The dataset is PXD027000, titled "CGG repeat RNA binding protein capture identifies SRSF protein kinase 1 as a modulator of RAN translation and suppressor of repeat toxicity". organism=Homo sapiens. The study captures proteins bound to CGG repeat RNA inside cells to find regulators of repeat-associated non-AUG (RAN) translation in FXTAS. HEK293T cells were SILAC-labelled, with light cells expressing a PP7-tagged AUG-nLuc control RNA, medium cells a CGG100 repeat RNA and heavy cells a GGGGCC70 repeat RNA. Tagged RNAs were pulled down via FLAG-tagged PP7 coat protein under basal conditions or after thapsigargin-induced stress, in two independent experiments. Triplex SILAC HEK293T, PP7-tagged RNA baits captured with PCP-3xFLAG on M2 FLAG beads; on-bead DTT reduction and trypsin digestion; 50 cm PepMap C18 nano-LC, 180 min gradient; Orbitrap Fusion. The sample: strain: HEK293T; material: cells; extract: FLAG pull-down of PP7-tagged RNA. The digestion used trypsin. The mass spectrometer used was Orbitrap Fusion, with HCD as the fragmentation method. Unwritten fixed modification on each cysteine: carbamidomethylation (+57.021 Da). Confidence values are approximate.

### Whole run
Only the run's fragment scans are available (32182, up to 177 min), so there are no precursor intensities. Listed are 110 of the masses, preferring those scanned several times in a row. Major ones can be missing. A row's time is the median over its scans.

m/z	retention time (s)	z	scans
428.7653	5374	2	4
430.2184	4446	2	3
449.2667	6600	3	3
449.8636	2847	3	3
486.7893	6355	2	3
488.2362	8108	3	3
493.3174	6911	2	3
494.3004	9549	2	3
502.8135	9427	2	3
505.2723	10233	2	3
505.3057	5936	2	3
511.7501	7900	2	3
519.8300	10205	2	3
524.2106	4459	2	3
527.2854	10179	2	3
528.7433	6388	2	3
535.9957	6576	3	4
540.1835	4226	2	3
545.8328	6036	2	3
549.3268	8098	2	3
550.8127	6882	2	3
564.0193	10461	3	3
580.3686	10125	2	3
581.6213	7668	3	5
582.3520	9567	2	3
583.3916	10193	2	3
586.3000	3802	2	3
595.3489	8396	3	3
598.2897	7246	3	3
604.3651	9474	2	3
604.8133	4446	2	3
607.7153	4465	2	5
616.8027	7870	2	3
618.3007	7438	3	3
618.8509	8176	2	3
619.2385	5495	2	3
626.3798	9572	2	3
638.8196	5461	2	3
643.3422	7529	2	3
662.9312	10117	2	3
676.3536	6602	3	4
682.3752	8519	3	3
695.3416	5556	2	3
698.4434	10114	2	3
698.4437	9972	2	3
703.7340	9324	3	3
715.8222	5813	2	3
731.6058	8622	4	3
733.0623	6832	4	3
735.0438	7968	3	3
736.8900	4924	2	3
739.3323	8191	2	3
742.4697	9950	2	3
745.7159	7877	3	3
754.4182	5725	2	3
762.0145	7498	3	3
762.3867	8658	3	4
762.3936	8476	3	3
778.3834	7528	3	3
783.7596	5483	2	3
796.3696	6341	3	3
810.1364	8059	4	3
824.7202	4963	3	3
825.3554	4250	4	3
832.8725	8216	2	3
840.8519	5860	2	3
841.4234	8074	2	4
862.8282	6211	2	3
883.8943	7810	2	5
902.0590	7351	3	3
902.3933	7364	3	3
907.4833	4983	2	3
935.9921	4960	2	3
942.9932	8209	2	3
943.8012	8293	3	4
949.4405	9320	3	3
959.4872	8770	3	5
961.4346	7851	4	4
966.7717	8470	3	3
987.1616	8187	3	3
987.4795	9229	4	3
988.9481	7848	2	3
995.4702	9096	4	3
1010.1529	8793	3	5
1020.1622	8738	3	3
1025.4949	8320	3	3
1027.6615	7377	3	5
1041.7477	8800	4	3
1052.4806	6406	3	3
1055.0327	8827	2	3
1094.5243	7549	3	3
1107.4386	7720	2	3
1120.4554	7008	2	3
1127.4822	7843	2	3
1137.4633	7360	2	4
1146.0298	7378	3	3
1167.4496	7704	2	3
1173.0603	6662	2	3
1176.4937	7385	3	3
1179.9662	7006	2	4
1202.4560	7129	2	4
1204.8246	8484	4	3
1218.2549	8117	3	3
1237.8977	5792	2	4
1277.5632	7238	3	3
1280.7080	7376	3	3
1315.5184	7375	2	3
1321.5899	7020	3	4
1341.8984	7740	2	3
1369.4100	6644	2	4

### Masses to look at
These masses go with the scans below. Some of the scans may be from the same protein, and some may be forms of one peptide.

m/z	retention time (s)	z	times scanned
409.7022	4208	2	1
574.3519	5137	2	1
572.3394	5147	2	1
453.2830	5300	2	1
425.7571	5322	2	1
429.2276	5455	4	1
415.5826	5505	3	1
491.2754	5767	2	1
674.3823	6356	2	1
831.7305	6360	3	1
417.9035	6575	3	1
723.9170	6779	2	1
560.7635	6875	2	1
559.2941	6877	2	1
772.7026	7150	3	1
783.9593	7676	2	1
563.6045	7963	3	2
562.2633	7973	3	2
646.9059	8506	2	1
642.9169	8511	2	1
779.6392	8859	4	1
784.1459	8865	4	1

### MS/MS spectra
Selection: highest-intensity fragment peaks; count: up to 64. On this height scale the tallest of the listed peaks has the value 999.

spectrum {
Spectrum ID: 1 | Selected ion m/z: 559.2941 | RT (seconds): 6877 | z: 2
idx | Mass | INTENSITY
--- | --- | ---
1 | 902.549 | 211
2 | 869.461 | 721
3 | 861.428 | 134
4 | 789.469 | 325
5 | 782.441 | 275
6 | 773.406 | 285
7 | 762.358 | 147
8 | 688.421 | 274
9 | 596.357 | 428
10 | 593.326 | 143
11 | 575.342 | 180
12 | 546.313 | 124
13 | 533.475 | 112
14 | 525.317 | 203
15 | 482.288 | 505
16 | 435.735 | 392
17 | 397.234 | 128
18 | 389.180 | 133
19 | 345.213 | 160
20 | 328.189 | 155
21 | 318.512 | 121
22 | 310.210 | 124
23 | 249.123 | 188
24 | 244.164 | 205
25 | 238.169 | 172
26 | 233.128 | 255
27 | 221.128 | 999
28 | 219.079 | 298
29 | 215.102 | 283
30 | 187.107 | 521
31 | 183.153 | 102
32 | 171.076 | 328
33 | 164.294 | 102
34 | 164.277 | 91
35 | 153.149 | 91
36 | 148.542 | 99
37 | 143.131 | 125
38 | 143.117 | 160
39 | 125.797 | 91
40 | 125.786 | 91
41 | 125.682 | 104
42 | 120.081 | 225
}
Candidates, best first:
  TFSWASVTSK[+4.0251] [99%]
Assigned peaks:
221.13,a(2)
869.46,y(8)
596.36,y(6)
782.44,y(7)
120.08,immonium F
525.32,y(5)
249.12,b(2)
238.17,y(2)

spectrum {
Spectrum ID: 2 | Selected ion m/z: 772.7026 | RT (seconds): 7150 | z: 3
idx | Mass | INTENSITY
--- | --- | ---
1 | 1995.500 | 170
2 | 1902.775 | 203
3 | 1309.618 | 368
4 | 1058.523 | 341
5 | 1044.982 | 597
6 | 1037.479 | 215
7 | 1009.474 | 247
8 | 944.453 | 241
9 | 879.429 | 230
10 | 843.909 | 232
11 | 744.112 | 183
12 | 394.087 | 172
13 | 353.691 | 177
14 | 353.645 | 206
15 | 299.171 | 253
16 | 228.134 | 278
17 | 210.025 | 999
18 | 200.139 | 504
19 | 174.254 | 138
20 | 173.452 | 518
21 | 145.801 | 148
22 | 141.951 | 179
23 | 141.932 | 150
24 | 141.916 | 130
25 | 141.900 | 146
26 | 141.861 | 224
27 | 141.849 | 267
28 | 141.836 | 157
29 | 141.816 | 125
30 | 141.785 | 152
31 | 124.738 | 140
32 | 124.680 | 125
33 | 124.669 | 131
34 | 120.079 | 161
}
Candidates, best first:
  NLAMEATYINHNFSQQCLR[+6.0201] [90%]
Assigned peaks:
1044.98,y(17)^2+
200.14,a(2)
1309.62,y(10)
1058.52,y(8)
228.13,b(2)
299.17,b(3)
1009.47,y(16)^2+
944.45,y(7)
843.91,y(13)^2+
879.43,y(14)^2+
120.08,immonium F

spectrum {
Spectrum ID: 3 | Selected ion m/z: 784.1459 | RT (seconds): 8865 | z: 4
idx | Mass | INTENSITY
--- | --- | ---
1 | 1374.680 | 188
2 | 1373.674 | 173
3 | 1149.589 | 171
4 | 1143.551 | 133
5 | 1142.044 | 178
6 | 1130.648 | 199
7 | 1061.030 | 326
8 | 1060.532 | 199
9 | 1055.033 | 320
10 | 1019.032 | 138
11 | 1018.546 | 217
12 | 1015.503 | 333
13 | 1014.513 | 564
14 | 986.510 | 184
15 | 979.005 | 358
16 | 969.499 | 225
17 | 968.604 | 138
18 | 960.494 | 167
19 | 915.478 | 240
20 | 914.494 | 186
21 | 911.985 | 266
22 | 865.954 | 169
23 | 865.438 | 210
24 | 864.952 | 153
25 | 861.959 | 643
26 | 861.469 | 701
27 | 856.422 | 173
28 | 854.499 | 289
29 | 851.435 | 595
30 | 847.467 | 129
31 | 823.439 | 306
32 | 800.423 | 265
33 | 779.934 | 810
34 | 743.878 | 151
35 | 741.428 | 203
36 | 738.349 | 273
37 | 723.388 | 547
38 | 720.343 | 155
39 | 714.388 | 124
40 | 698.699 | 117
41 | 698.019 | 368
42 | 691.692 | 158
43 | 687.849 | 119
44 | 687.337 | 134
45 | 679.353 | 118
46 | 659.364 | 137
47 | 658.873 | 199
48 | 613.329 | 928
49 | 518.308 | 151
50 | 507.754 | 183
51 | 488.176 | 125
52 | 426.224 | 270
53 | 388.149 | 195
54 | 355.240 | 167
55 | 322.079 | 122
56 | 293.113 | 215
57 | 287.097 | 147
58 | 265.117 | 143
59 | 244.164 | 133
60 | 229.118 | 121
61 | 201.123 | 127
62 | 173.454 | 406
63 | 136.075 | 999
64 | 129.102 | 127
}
Candidates, best first:
  GR[+10.0083]WPGSSLYYEVEILSHDSTSQLYTVK[+8.0142] [90%]
Assigned peaks:
136.08,immonium Y
851.44,b(8)
1014.51,b(9)
979.01,y(17)^2+
1061.03,y(18)^2+ 13C
823.44,a(8)
738.35,b(7)
426.22,b(8)^2+
800.42,y(14)^2+
741.43,y(6)-18
1060.53,y(18)^2+
1374.68,y(12) 13C
914.49,y(16)^2+
986.51,a(9)
507.75,b(9)^2+
856.42,y(15)-17^2+
1373.67,y(12)
1149.59,y(10)
355.24,y(3)
720.34,b(7)-18
864.95,y(15)^2+
743.88,y(13)^2+
518.31,y(4)
687.34,y(12)^2+

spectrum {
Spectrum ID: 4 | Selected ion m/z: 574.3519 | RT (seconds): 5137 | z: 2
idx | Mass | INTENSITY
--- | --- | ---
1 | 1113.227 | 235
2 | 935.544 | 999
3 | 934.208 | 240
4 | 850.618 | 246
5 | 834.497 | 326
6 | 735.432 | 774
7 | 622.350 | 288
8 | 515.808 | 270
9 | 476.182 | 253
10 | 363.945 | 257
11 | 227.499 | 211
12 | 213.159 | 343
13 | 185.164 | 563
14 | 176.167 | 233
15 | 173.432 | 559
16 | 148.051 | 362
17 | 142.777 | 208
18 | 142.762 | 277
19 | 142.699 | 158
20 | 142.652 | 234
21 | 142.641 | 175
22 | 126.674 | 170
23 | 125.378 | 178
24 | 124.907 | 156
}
Candidates, best first:
  VLTVINQTQK[+4.0251] [90%]
Assigned peaks:
935.54,y(8)
735.43,y(6)
185.16,a(2)
213.16,b(2)
834.50,y(7)
622.35,y(5)
515.81,y(9)-18^2+

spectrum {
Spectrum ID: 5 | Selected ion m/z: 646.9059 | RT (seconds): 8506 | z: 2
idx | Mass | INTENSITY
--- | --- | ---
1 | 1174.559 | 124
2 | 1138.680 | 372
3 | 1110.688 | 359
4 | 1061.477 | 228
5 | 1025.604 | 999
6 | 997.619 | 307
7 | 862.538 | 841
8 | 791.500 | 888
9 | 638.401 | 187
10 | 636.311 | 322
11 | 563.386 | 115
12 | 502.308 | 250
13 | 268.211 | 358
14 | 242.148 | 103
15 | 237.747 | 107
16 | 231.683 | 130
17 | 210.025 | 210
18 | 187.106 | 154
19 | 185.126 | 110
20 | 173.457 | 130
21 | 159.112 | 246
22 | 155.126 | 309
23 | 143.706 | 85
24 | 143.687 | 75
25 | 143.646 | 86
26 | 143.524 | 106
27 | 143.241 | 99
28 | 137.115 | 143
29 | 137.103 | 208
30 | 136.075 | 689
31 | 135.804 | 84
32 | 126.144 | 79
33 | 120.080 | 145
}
Candidates, best first:
  R[+10.0083]ILGLLDAYLK[+8.0142] [99%]
Assigned peaks:
1025.60,b(9)
791.50,b(7)
862.54,b(8)
136.08,immonium Y
1138.68,b(10)
1110.69,a(10)
268.21,y(2)
155.13,y(1)
502.31,y(4)
638.40,prec-17^2+
137.12,y(1)-18
563.39,b(5)

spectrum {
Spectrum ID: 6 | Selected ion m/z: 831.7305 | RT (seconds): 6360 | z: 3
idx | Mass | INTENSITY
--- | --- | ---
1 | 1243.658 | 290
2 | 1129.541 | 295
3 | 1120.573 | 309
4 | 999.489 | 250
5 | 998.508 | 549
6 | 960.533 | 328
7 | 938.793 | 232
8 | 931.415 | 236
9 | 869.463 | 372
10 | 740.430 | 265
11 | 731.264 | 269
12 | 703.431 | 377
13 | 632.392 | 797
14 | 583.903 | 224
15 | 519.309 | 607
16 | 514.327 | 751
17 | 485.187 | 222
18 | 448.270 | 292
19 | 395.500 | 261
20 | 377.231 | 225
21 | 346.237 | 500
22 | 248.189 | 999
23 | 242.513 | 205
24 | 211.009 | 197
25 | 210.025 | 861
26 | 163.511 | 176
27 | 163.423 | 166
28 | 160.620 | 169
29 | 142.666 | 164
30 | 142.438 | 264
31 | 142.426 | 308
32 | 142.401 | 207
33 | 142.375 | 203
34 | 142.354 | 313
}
Candidates, best first:
  K[+4.0251]AAAPAPEEEMDECEQALAAEPK[+4.0251] [99%]
Assigned peaks:
248.19,y(2)
632.39,y(6)
514.33,b(6)
519.31,y(5)
998.51,b(10)
346.24,b(4)
703.43,y(7)
869.46,b(9)
960.53,y(9)
1120.57,y(10)
1129.54,b(11)
448.27,y(4)
740.43,b(8)
931.42,b(17)^2+
377.23,y(3)
485.19,int(PEEE)

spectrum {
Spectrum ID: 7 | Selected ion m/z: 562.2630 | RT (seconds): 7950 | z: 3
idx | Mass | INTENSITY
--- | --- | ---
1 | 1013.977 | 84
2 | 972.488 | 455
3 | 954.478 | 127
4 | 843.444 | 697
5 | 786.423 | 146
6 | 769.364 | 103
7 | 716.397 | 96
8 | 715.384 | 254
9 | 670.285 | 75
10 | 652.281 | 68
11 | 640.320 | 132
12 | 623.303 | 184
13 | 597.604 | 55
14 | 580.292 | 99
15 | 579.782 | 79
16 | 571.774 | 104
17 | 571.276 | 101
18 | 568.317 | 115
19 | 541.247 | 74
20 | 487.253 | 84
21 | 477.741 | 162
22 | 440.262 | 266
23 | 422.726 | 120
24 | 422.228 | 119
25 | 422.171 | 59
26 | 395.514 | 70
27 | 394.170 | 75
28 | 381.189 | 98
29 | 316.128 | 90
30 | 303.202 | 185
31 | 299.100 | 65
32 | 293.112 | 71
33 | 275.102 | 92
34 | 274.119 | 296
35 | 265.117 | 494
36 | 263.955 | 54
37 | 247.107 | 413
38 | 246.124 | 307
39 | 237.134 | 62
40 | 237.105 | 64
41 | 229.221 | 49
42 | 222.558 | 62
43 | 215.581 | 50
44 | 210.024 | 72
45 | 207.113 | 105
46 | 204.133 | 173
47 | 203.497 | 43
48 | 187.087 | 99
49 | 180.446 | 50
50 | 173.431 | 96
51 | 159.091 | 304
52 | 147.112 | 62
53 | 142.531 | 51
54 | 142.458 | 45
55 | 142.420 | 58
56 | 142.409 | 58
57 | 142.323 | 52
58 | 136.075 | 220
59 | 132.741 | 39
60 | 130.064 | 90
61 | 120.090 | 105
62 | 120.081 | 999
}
Candidates, best first:
  EYFSWEGAFQHVGK [99%]
Assigned peaks:
120.08,immonium F
843.44,y(8)
265.12,a(2)
972.49,y(9)
246.12,int(SW-28)
159.09,immonium W
274.12,int(SW)
440.26,y(4)
715.38,y(6)
136.08,immonium Y
303.20,y(3)
623.30,y(11)^2+
204.13,y(2)
477.74,y(9)-18^2+
786.42,y(7)
954.48,y(9)-18
422.73,y(8)^2+ 13C
422.23,y(8)^2+
568.32,y(5)
571.77,y(10)-17^2+ 13C
769.36,y(13)-18^2+
571.28,y(10)-17^2+
275.10,b(2)-18
316.13,int(WE)
579.78,y(10)^2+
293.11,b(2)
237.13,int(HV)
147.11,y(1)
422.17,b(3)-18

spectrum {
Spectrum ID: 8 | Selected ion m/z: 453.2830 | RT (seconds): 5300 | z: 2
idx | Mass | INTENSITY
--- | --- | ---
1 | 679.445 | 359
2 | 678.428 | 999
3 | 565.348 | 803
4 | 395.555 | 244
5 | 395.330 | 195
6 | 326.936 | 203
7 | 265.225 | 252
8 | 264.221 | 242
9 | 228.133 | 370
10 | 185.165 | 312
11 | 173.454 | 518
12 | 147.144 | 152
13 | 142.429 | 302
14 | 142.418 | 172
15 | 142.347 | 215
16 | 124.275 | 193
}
Candidates, best first:
  GAVIATELK[+4.0251] [70%]
Assigned peaks:
678.43,y(6)
565.35,y(5)
228.13,b(3)
264.22,y(2)

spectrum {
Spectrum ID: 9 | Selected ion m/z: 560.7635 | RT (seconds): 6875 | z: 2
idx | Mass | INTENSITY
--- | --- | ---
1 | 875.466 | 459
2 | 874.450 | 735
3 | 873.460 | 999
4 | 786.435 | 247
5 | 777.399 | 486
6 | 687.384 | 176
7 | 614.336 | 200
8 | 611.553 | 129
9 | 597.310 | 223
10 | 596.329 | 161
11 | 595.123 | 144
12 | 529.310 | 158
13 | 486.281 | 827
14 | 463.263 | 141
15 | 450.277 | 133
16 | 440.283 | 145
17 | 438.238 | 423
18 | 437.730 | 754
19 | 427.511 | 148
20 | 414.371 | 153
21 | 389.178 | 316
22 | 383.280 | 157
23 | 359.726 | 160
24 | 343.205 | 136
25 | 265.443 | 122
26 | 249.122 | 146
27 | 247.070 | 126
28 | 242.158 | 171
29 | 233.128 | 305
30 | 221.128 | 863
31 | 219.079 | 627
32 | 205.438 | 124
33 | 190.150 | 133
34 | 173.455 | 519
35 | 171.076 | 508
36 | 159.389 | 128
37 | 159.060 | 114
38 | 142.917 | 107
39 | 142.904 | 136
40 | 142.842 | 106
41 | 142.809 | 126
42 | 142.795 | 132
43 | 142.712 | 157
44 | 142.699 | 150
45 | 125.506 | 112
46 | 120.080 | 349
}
Candidates, best first:
  DMPYQPFSK[+8.0142] [99%]
Assigned peaks:
486.28,y(4)
437.73,y(7)^2+
874.45,y(7)
219.08,a(2)
777.40,y(6)
120.08,immonium F
389.18,int(PYQ)
597.31,y(5)-17
614.34,y(5)
242.16,y(2)
596.33,y(5)-18

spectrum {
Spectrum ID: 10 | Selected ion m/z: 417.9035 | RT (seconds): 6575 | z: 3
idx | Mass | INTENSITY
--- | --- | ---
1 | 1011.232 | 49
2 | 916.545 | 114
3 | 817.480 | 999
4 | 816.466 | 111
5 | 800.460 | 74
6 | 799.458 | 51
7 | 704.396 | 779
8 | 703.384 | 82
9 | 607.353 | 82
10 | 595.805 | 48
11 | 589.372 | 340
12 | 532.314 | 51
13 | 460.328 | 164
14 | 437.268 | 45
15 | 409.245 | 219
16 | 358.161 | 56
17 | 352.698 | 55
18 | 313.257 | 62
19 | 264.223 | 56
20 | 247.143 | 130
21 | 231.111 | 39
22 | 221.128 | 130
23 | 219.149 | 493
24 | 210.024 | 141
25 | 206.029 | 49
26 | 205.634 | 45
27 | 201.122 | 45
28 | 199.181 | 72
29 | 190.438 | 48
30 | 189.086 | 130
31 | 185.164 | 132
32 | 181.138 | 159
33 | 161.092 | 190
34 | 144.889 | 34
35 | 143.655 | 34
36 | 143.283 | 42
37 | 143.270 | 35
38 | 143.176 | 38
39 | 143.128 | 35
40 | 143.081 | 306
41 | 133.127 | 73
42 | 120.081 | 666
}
Candidates, best first:
  STFVLDEFK[+4.0251]R[+6.0201] [99%]
Assigned peaks:
817.48,y(6)
704.40,y(5)
120.08,immonium F
219.15,int(FV-28)
589.37,y(4)
409.25,y(6)^2+
161.09,a(2)
460.33,y(3)
181.14,y(1)
189.09,b(2)
247.14,int(FV)
916.55,y(7)
800.46,y(6)-17
313.26,y(2)
358.16,int(LDE)
352.70,y(5)^2+
799.46,y(6)-18
532.31,y(8)^2+

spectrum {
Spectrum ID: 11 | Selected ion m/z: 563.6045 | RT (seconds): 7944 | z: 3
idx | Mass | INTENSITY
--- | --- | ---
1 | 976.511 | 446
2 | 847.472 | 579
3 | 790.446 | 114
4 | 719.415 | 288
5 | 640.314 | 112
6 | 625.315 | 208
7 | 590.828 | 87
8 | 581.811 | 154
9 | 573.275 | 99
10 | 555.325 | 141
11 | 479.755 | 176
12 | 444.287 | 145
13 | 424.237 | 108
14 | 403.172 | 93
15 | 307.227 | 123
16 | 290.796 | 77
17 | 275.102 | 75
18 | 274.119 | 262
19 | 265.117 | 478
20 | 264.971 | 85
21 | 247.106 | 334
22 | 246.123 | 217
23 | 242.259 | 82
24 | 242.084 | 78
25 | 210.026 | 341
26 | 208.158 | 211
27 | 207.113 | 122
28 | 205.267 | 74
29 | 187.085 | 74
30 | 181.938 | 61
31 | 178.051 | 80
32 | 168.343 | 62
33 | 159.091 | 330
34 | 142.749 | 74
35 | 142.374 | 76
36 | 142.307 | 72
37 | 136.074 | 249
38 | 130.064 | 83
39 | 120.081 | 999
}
Relative to scan 7, this peptide measures about 4.02 Da heavier. Shifted by that mass: that scan's y(2) to 208.16, y(3) to 307.23, y(4) to 444.29, y(6) to 719.42, y(7) to 790.45.
Candidates, best first:
  EYFSWEGAFQHVGK[+4.0251] [99%]
Assigned peaks:
120.08,immonium F
847.47,y(8)
265.12,a(2)
976.51,y(9)
159.09,immonium W
719.42,y(6)
274.12,int(SW)
136.07,immonium Y
246.12,int(SW-28)
208.16,y(2)
625.32,y(11)^2+
479.76,y(9)-18^2+
444.29,y(4)
555.33,y(5)-17
307.23,y(3)
790.45,y(7)
424.24,y(8)^2+
275.10,b(2)-18

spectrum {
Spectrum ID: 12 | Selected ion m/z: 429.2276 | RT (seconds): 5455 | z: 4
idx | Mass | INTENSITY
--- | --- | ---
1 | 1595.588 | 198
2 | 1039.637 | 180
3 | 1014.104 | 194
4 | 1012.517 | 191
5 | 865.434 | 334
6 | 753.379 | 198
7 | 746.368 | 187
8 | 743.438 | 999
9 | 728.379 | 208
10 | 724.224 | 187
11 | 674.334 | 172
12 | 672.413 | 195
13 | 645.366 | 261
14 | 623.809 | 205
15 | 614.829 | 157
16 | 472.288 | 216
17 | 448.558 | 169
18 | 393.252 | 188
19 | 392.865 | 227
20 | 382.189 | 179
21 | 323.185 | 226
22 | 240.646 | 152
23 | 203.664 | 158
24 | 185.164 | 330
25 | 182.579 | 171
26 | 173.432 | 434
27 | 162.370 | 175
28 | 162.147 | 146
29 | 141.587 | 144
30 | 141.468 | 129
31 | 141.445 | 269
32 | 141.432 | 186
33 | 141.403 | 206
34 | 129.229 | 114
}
Candidates, best first:
  VLSAPPHFHFGQTNR[+6.0201] [80%]
Assigned peaks:
865.43,y(7)
185.16,a(2)
728.38,y(6)
623.81,y(10)^2+
1012.52,y(8)
448.56,y(11)^3+

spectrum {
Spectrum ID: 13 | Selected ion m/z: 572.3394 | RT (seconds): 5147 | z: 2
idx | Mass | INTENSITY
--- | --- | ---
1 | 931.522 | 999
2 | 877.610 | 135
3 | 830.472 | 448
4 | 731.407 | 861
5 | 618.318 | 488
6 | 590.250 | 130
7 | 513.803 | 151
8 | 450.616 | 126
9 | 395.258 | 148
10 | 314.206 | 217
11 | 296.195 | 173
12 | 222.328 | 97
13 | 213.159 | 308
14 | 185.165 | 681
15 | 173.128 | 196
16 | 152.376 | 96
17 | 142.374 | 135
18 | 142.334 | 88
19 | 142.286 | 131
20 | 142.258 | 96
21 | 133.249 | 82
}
Against scan 4, this peptide measures about 4.03 Da lighter. The peaks in common include that scan's b(2). Moved by the same mass: scan 4's y(5) to 618.32, y(6) to 731.41, y(7) to 830.47, y(8) to 931.52.
Candidates, best first:
  VLTVINQTQK [90%]
Assigned peaks:
931.52,y(8)
731.41,y(6)
185.17,a(2)
618.32,y(5)
830.47,y(7)
213.16,b(2)
314.21,b(3)
296.20,b(3)-18
513.80,y(9)-18^2+

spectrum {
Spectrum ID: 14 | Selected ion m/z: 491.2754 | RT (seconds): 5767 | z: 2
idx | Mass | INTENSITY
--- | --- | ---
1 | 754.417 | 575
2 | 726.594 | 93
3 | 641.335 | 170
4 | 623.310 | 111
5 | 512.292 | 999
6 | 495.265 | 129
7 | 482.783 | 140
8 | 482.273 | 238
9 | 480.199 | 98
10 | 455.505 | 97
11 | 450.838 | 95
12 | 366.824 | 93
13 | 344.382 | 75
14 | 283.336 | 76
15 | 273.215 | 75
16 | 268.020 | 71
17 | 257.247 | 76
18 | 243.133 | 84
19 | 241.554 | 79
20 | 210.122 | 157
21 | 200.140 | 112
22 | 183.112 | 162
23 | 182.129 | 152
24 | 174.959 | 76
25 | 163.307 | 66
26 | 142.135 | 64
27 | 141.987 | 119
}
Candidates, best first:
  QVLEPSFR[+6.0201] [85%]
Assigned peaks:
512.29,y(4)
754.42,y(6)
482.27,prec-18^2+
641.34,y(5)
210.12,b(2)-18
495.27,y(4)-17
200.14,a(2)
243.13,int(LE)

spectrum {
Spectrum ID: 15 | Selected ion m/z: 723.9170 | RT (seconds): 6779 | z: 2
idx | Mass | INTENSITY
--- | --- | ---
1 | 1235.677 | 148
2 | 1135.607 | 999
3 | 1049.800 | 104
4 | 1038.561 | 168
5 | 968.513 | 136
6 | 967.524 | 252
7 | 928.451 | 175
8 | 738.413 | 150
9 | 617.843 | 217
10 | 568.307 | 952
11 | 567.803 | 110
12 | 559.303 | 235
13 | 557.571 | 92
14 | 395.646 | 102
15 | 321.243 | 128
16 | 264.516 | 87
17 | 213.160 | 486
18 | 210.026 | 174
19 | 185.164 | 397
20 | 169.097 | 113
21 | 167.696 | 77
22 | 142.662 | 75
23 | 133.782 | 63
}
Candidates, best first:
  LVVPATQCGSLIGK[+4.0251] [90%]
Assigned peaks:
1135.61,y(11)
568.31,y(11)^2+
213.16,b(2)
185.16,a(2)
967.52,y(9)
559.30,y(11)-18^2+
617.84,y(12)^2+
1038.56,y(10)
738.41,y(7)
321.24,y(3)
169.10,int(PA)

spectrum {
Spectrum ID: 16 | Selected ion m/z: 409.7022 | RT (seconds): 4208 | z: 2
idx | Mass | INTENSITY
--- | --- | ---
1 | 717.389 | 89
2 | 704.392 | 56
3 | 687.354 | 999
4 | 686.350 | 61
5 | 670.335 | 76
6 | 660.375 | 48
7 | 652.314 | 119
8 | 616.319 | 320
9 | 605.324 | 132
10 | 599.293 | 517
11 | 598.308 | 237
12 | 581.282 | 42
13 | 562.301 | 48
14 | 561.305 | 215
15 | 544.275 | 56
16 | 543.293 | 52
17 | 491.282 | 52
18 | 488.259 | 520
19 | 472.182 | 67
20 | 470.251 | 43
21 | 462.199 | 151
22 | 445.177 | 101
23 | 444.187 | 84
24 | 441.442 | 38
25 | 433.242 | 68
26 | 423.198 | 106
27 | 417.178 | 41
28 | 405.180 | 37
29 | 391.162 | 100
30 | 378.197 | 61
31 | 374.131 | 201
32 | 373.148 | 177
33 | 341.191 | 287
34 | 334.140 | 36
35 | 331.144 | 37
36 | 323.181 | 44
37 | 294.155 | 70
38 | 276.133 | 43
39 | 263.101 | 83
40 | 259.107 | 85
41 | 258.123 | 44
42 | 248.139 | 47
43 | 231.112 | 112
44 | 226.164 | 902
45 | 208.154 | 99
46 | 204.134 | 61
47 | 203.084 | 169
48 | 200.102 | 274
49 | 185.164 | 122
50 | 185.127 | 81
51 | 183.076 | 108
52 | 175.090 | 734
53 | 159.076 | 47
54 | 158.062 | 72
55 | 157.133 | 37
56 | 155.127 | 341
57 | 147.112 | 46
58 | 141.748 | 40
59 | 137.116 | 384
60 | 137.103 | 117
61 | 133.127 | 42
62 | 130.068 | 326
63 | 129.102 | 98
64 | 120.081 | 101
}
Candidates, best first:
  MAQFDAK[+8.0142] [99%]
Assigned peaks:
687.35,y(6)
226.16,y(2)
175.09,a(2)
488.26,y(4)
599.29,y(5)-17
137.12,y(1)-18
155.13,y(1)
616.32,y(5)
341.19,y(3)
200.10,int(AQ)
598.31,y(5)-18
203.08,b(2)
462.20,int(AQFD)
120.08,immonium F
391.16,int(QFD)
208.15,y(2)-18
263.10,int(FD)
248.14,int(QF-28)
323.18,y(3)-18
276.13,int(QF)
470.25,y(4)-18
331.14,b(3)
334.14,int(FDA)

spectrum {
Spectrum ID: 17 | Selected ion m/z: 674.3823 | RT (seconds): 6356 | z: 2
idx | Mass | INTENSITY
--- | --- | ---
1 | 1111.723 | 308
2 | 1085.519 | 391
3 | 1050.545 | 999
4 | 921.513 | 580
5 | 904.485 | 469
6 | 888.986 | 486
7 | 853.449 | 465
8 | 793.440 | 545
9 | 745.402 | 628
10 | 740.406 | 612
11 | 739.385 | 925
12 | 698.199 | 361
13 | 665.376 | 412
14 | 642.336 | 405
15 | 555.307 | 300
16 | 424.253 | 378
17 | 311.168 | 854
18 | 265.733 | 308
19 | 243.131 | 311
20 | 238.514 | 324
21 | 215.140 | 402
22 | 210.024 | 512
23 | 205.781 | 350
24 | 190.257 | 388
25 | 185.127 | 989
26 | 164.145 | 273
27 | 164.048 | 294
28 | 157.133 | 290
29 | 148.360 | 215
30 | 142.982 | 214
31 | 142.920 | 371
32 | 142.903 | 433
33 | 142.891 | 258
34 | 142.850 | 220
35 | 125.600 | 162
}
Candidates, best first:
  LALEQQQLICK[+4.0251] [99%]
Assigned peaks:
1050.55,y(8)
185.13,b(2)
311.17,y(2)
921.51,y(7)
793.44,y(6)
904.49,y(7)-17
665.38,prec-18^2+
424.25,y(3)
555.31,b(5)
157.13,a(2)

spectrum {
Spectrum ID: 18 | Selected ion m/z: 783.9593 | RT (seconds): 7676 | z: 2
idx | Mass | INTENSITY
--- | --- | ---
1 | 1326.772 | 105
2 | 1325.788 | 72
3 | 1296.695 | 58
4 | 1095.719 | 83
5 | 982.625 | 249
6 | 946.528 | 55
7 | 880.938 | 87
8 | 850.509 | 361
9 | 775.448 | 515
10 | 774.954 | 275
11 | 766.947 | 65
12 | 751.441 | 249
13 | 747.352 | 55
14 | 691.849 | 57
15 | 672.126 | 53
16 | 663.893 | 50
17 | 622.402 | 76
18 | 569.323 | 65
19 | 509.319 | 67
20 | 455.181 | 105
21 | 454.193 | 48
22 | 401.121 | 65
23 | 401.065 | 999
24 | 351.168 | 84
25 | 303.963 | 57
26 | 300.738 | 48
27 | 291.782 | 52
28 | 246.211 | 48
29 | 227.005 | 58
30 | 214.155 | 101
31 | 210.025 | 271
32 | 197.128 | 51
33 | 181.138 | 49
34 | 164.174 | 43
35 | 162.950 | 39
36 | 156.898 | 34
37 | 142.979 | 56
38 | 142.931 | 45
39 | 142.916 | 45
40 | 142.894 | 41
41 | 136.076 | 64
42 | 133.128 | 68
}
Candidates, best first:
  QLDDLK[+4.0251]VELSQLR[+6.0201] [99%]
Assigned peaks:
775.45,prec-17^2+
850.51,y(7)
774.95,prec-18^2+
751.44,y(6)
982.63,y(8)
455.18,b(4)-17
214.16,a(2)
1095.72,y(9)
622.40,y(5)
1325.79,y(11)
509.32,y(4)
181.14,y(1)
246.21,int(LK[+4.0251])
454.19,b(4)-18

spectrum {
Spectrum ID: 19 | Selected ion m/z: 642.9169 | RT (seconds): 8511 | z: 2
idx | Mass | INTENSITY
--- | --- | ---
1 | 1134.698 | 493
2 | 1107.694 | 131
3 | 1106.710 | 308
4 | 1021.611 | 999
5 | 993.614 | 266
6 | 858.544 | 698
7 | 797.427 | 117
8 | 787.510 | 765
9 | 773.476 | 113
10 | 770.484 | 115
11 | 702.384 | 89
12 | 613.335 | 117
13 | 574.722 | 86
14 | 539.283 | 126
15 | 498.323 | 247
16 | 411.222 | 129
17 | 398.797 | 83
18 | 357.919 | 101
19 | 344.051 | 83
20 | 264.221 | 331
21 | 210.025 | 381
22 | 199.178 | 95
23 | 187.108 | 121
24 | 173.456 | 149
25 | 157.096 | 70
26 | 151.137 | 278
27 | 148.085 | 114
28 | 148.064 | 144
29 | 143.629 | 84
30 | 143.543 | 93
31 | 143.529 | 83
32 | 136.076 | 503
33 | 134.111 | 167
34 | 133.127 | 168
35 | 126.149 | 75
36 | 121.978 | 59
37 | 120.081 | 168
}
Candidates, best first:
  R[+6.0201]ILGLLDAYLK[+4.0251] [80%]
Assigned peaks:
1021.61,b(9)
787.51,b(7)
858.54,b(8)
136.08,immonium Y
1134.70,b(10)
264.22,y(2)
151.14,y(1)
993.61,a(9)
498.32,y(4)
133.13,y(1)-18
134.11,y(1)-17
770.48,b(7)-17

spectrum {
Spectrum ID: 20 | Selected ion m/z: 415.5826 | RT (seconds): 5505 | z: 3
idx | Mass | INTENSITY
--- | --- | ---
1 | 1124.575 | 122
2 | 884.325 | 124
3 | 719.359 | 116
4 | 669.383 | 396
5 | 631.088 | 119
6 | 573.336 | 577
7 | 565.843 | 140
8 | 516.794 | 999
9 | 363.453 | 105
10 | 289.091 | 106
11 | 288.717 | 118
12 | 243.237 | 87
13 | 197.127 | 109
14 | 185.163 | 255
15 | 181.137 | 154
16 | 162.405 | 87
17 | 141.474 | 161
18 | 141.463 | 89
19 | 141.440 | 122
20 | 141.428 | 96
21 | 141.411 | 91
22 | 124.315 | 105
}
Candidates, best first:
  VLSNR[+6.0201]PIMFR[+6.0201] [80%]
Assigned peaks:
516.79,y(8)^2+
573.34,y(9)^2+
669.38,y(5)
185.16,a(2)
181.14,y(1)

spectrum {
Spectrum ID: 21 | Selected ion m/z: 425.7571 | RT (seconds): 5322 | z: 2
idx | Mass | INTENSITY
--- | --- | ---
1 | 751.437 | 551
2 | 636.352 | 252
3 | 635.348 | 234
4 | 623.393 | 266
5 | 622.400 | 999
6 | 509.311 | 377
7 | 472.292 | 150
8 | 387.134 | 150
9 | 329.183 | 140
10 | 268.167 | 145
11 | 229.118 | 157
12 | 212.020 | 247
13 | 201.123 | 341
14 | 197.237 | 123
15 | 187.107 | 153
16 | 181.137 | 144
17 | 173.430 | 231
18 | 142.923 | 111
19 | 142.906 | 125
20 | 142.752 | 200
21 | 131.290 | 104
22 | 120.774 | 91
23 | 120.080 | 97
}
Against scan 18, the neutral mass is about 716.40 Da lighter. The peaks in common include that scan's y(1), y(4), y(5) and y(6).
Candidates, best first:
  VELSQLR[+6.0201] [99%]
Assigned peaks:
622.40,y(5)
751.44,y(6)
509.31,y(4)
201.12,a(2)
229.12,b(2)
181.14,y(1)
329.18,int(LSQ)

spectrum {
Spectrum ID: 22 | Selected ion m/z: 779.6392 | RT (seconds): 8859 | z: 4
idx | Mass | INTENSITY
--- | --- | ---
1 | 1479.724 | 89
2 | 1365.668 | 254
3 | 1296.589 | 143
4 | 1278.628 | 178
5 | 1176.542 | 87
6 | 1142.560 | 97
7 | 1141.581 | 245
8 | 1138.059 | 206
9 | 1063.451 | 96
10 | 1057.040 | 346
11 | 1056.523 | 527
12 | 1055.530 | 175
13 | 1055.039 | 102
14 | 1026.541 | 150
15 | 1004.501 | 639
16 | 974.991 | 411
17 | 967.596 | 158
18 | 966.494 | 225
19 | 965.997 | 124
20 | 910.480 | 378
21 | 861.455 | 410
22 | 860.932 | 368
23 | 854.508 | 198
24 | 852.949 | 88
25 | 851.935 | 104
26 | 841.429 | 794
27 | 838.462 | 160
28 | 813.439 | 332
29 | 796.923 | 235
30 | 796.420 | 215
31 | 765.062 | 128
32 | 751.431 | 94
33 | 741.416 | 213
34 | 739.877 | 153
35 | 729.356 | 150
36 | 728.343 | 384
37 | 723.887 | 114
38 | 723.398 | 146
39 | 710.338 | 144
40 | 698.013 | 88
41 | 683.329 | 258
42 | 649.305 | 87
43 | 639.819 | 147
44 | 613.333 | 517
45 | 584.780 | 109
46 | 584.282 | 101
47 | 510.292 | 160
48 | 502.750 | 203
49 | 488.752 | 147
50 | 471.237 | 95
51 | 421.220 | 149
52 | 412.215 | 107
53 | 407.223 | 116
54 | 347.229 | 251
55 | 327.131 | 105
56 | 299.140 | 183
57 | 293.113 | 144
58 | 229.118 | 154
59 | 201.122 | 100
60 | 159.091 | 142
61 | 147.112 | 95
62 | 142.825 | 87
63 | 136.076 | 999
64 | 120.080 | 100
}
Candidates, best first:
  GRWPGSSLYYEVEILSHDSTSQLYTVK [99%]
Assigned peaks:
136.08,immonium Y
841.43,b(8)
1004.50,b(9)
1056.52,y(18)^2+
974.99,y(17)^2+
728.34,b(7)
910.48,y(16)^2+
860.93,y(15)^2+
813.44,a(8)
683.33,y(12)^2+
1365.67,y(12)
347.23,y(3)
1141.58,y(10)
796.92,y(14)^2+ 13C
966.49,y(17)-17^2+
796.42,y(14)^2+
1138.06,y(19)^2+
502.75,b(9)^2+
299.14,int(YY-28)
1278.63,y(11)
838.46,y(7)
510.29,y(4)
229.12,int(EV)
739.88,y(13)^2+
1026.54,y(9)
421.22,b(8)^2+
639.82,y(11)^2+
293.11,int(YE)
710.34,b(7)-18
1296.59,b(11)
159.09,immonium W
966.00,y(17)-18^2+
584.78,b(10)^2+ 13C
412.22,b(8)-18^2+
327.13,int(YY)
851.94,y(15)-18^2+
584.28,b(10)^2+
201.12,int(SL)
147.11,y(1)
751.43,y(6)

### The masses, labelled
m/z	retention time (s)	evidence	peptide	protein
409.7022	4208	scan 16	MAQFDAK[+8.0142]	EEF1G
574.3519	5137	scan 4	VLTVINQTQK[+4.0251]	RPL35
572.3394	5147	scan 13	VLTVINQTQK	RPL35
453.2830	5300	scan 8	GAVIATELK[+4.0251] (uncertain)	EIF3D, if the peptide is right
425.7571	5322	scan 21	VELSQLR[+6.0201]	RPL35 (or a close relative)
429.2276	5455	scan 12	VLSAPPHFHFGQTNR[+6.0201] (uncertain)	EEF1G, if the peptide is right
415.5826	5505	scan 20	VLSNR[+6.0201]PIMFR[+6.0201] (uncertain)	G3BP1, if the peptide is right
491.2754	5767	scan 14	QVLEPSFR[+6.0201]	EEF1G
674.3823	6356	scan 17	LALEQQQLICK[+4.0251]	CHERP
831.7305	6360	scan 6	K[+4.0251]AAAPAPEEEMDECEQALAAEPK[+4.0251]	EEF1G
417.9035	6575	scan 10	STFVLDEFK[+4.0251]R[+6.0201]	EEF1G
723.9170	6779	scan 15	LVVPATQCGSLIGK[+4.0251]	PCBP1
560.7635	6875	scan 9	DMPYQPFSK[+8.0142]	EIF3D
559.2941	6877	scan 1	TFSWASVTSK[+4.0251]	G3BP1
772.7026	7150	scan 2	NLAMEATYINHNFSQQCLR[+6.0201]	EIF3D
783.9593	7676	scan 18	QLDDLK[+4.0251]VELSQLR[+6.0201]	RPL35
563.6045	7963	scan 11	EYFSWEGAFQHVGK[+4.0251]	EEF1G
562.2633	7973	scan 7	EYFSWEGAFQHVGK	EEF1G
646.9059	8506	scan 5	R[+10.0083]ILGLLDAYLK[+8.0142]	EEF1G
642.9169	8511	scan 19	R[+6.0201]ILGLLDAYLK[+4.0251] (uncertain)	EEF1G, if the peptide is right
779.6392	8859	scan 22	GRWPGSSLYYEVEILSHDSTSQLYTVK	LBR
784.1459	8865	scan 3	GR[+10.0083]WPGSSLYYEVEILSHDSTSQLYTVK[+8.0142]	LBR

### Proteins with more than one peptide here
- Scans 2 and 9: 2 peptides of Eukaryotic translation initiation factor 3 subunit D (EIF3D, O15371). These scans cover residues 27-35 and 311-329 of its 548 residues. Scan 8 may belong here too.
- Scans 4, 13, 18 and 21: 3 peptides of Large ribosomal subunit protein uL29 (RPL35, P42766). These scans cover residues 20-32 and 57-66 of its 123 residues. 1 of the peptides could also come from a close relative.
- Scans 5, 6, 7, 10, 11, 14 and 16: 6 peptides of Elongation factor 1-gamma (EEF1G, P26641). These scans cover residues 137-147, 174-181, 213-219, 253-275, 286-295 and 415-428 of its 437 residues. Scans 12 and 19 may belong here too.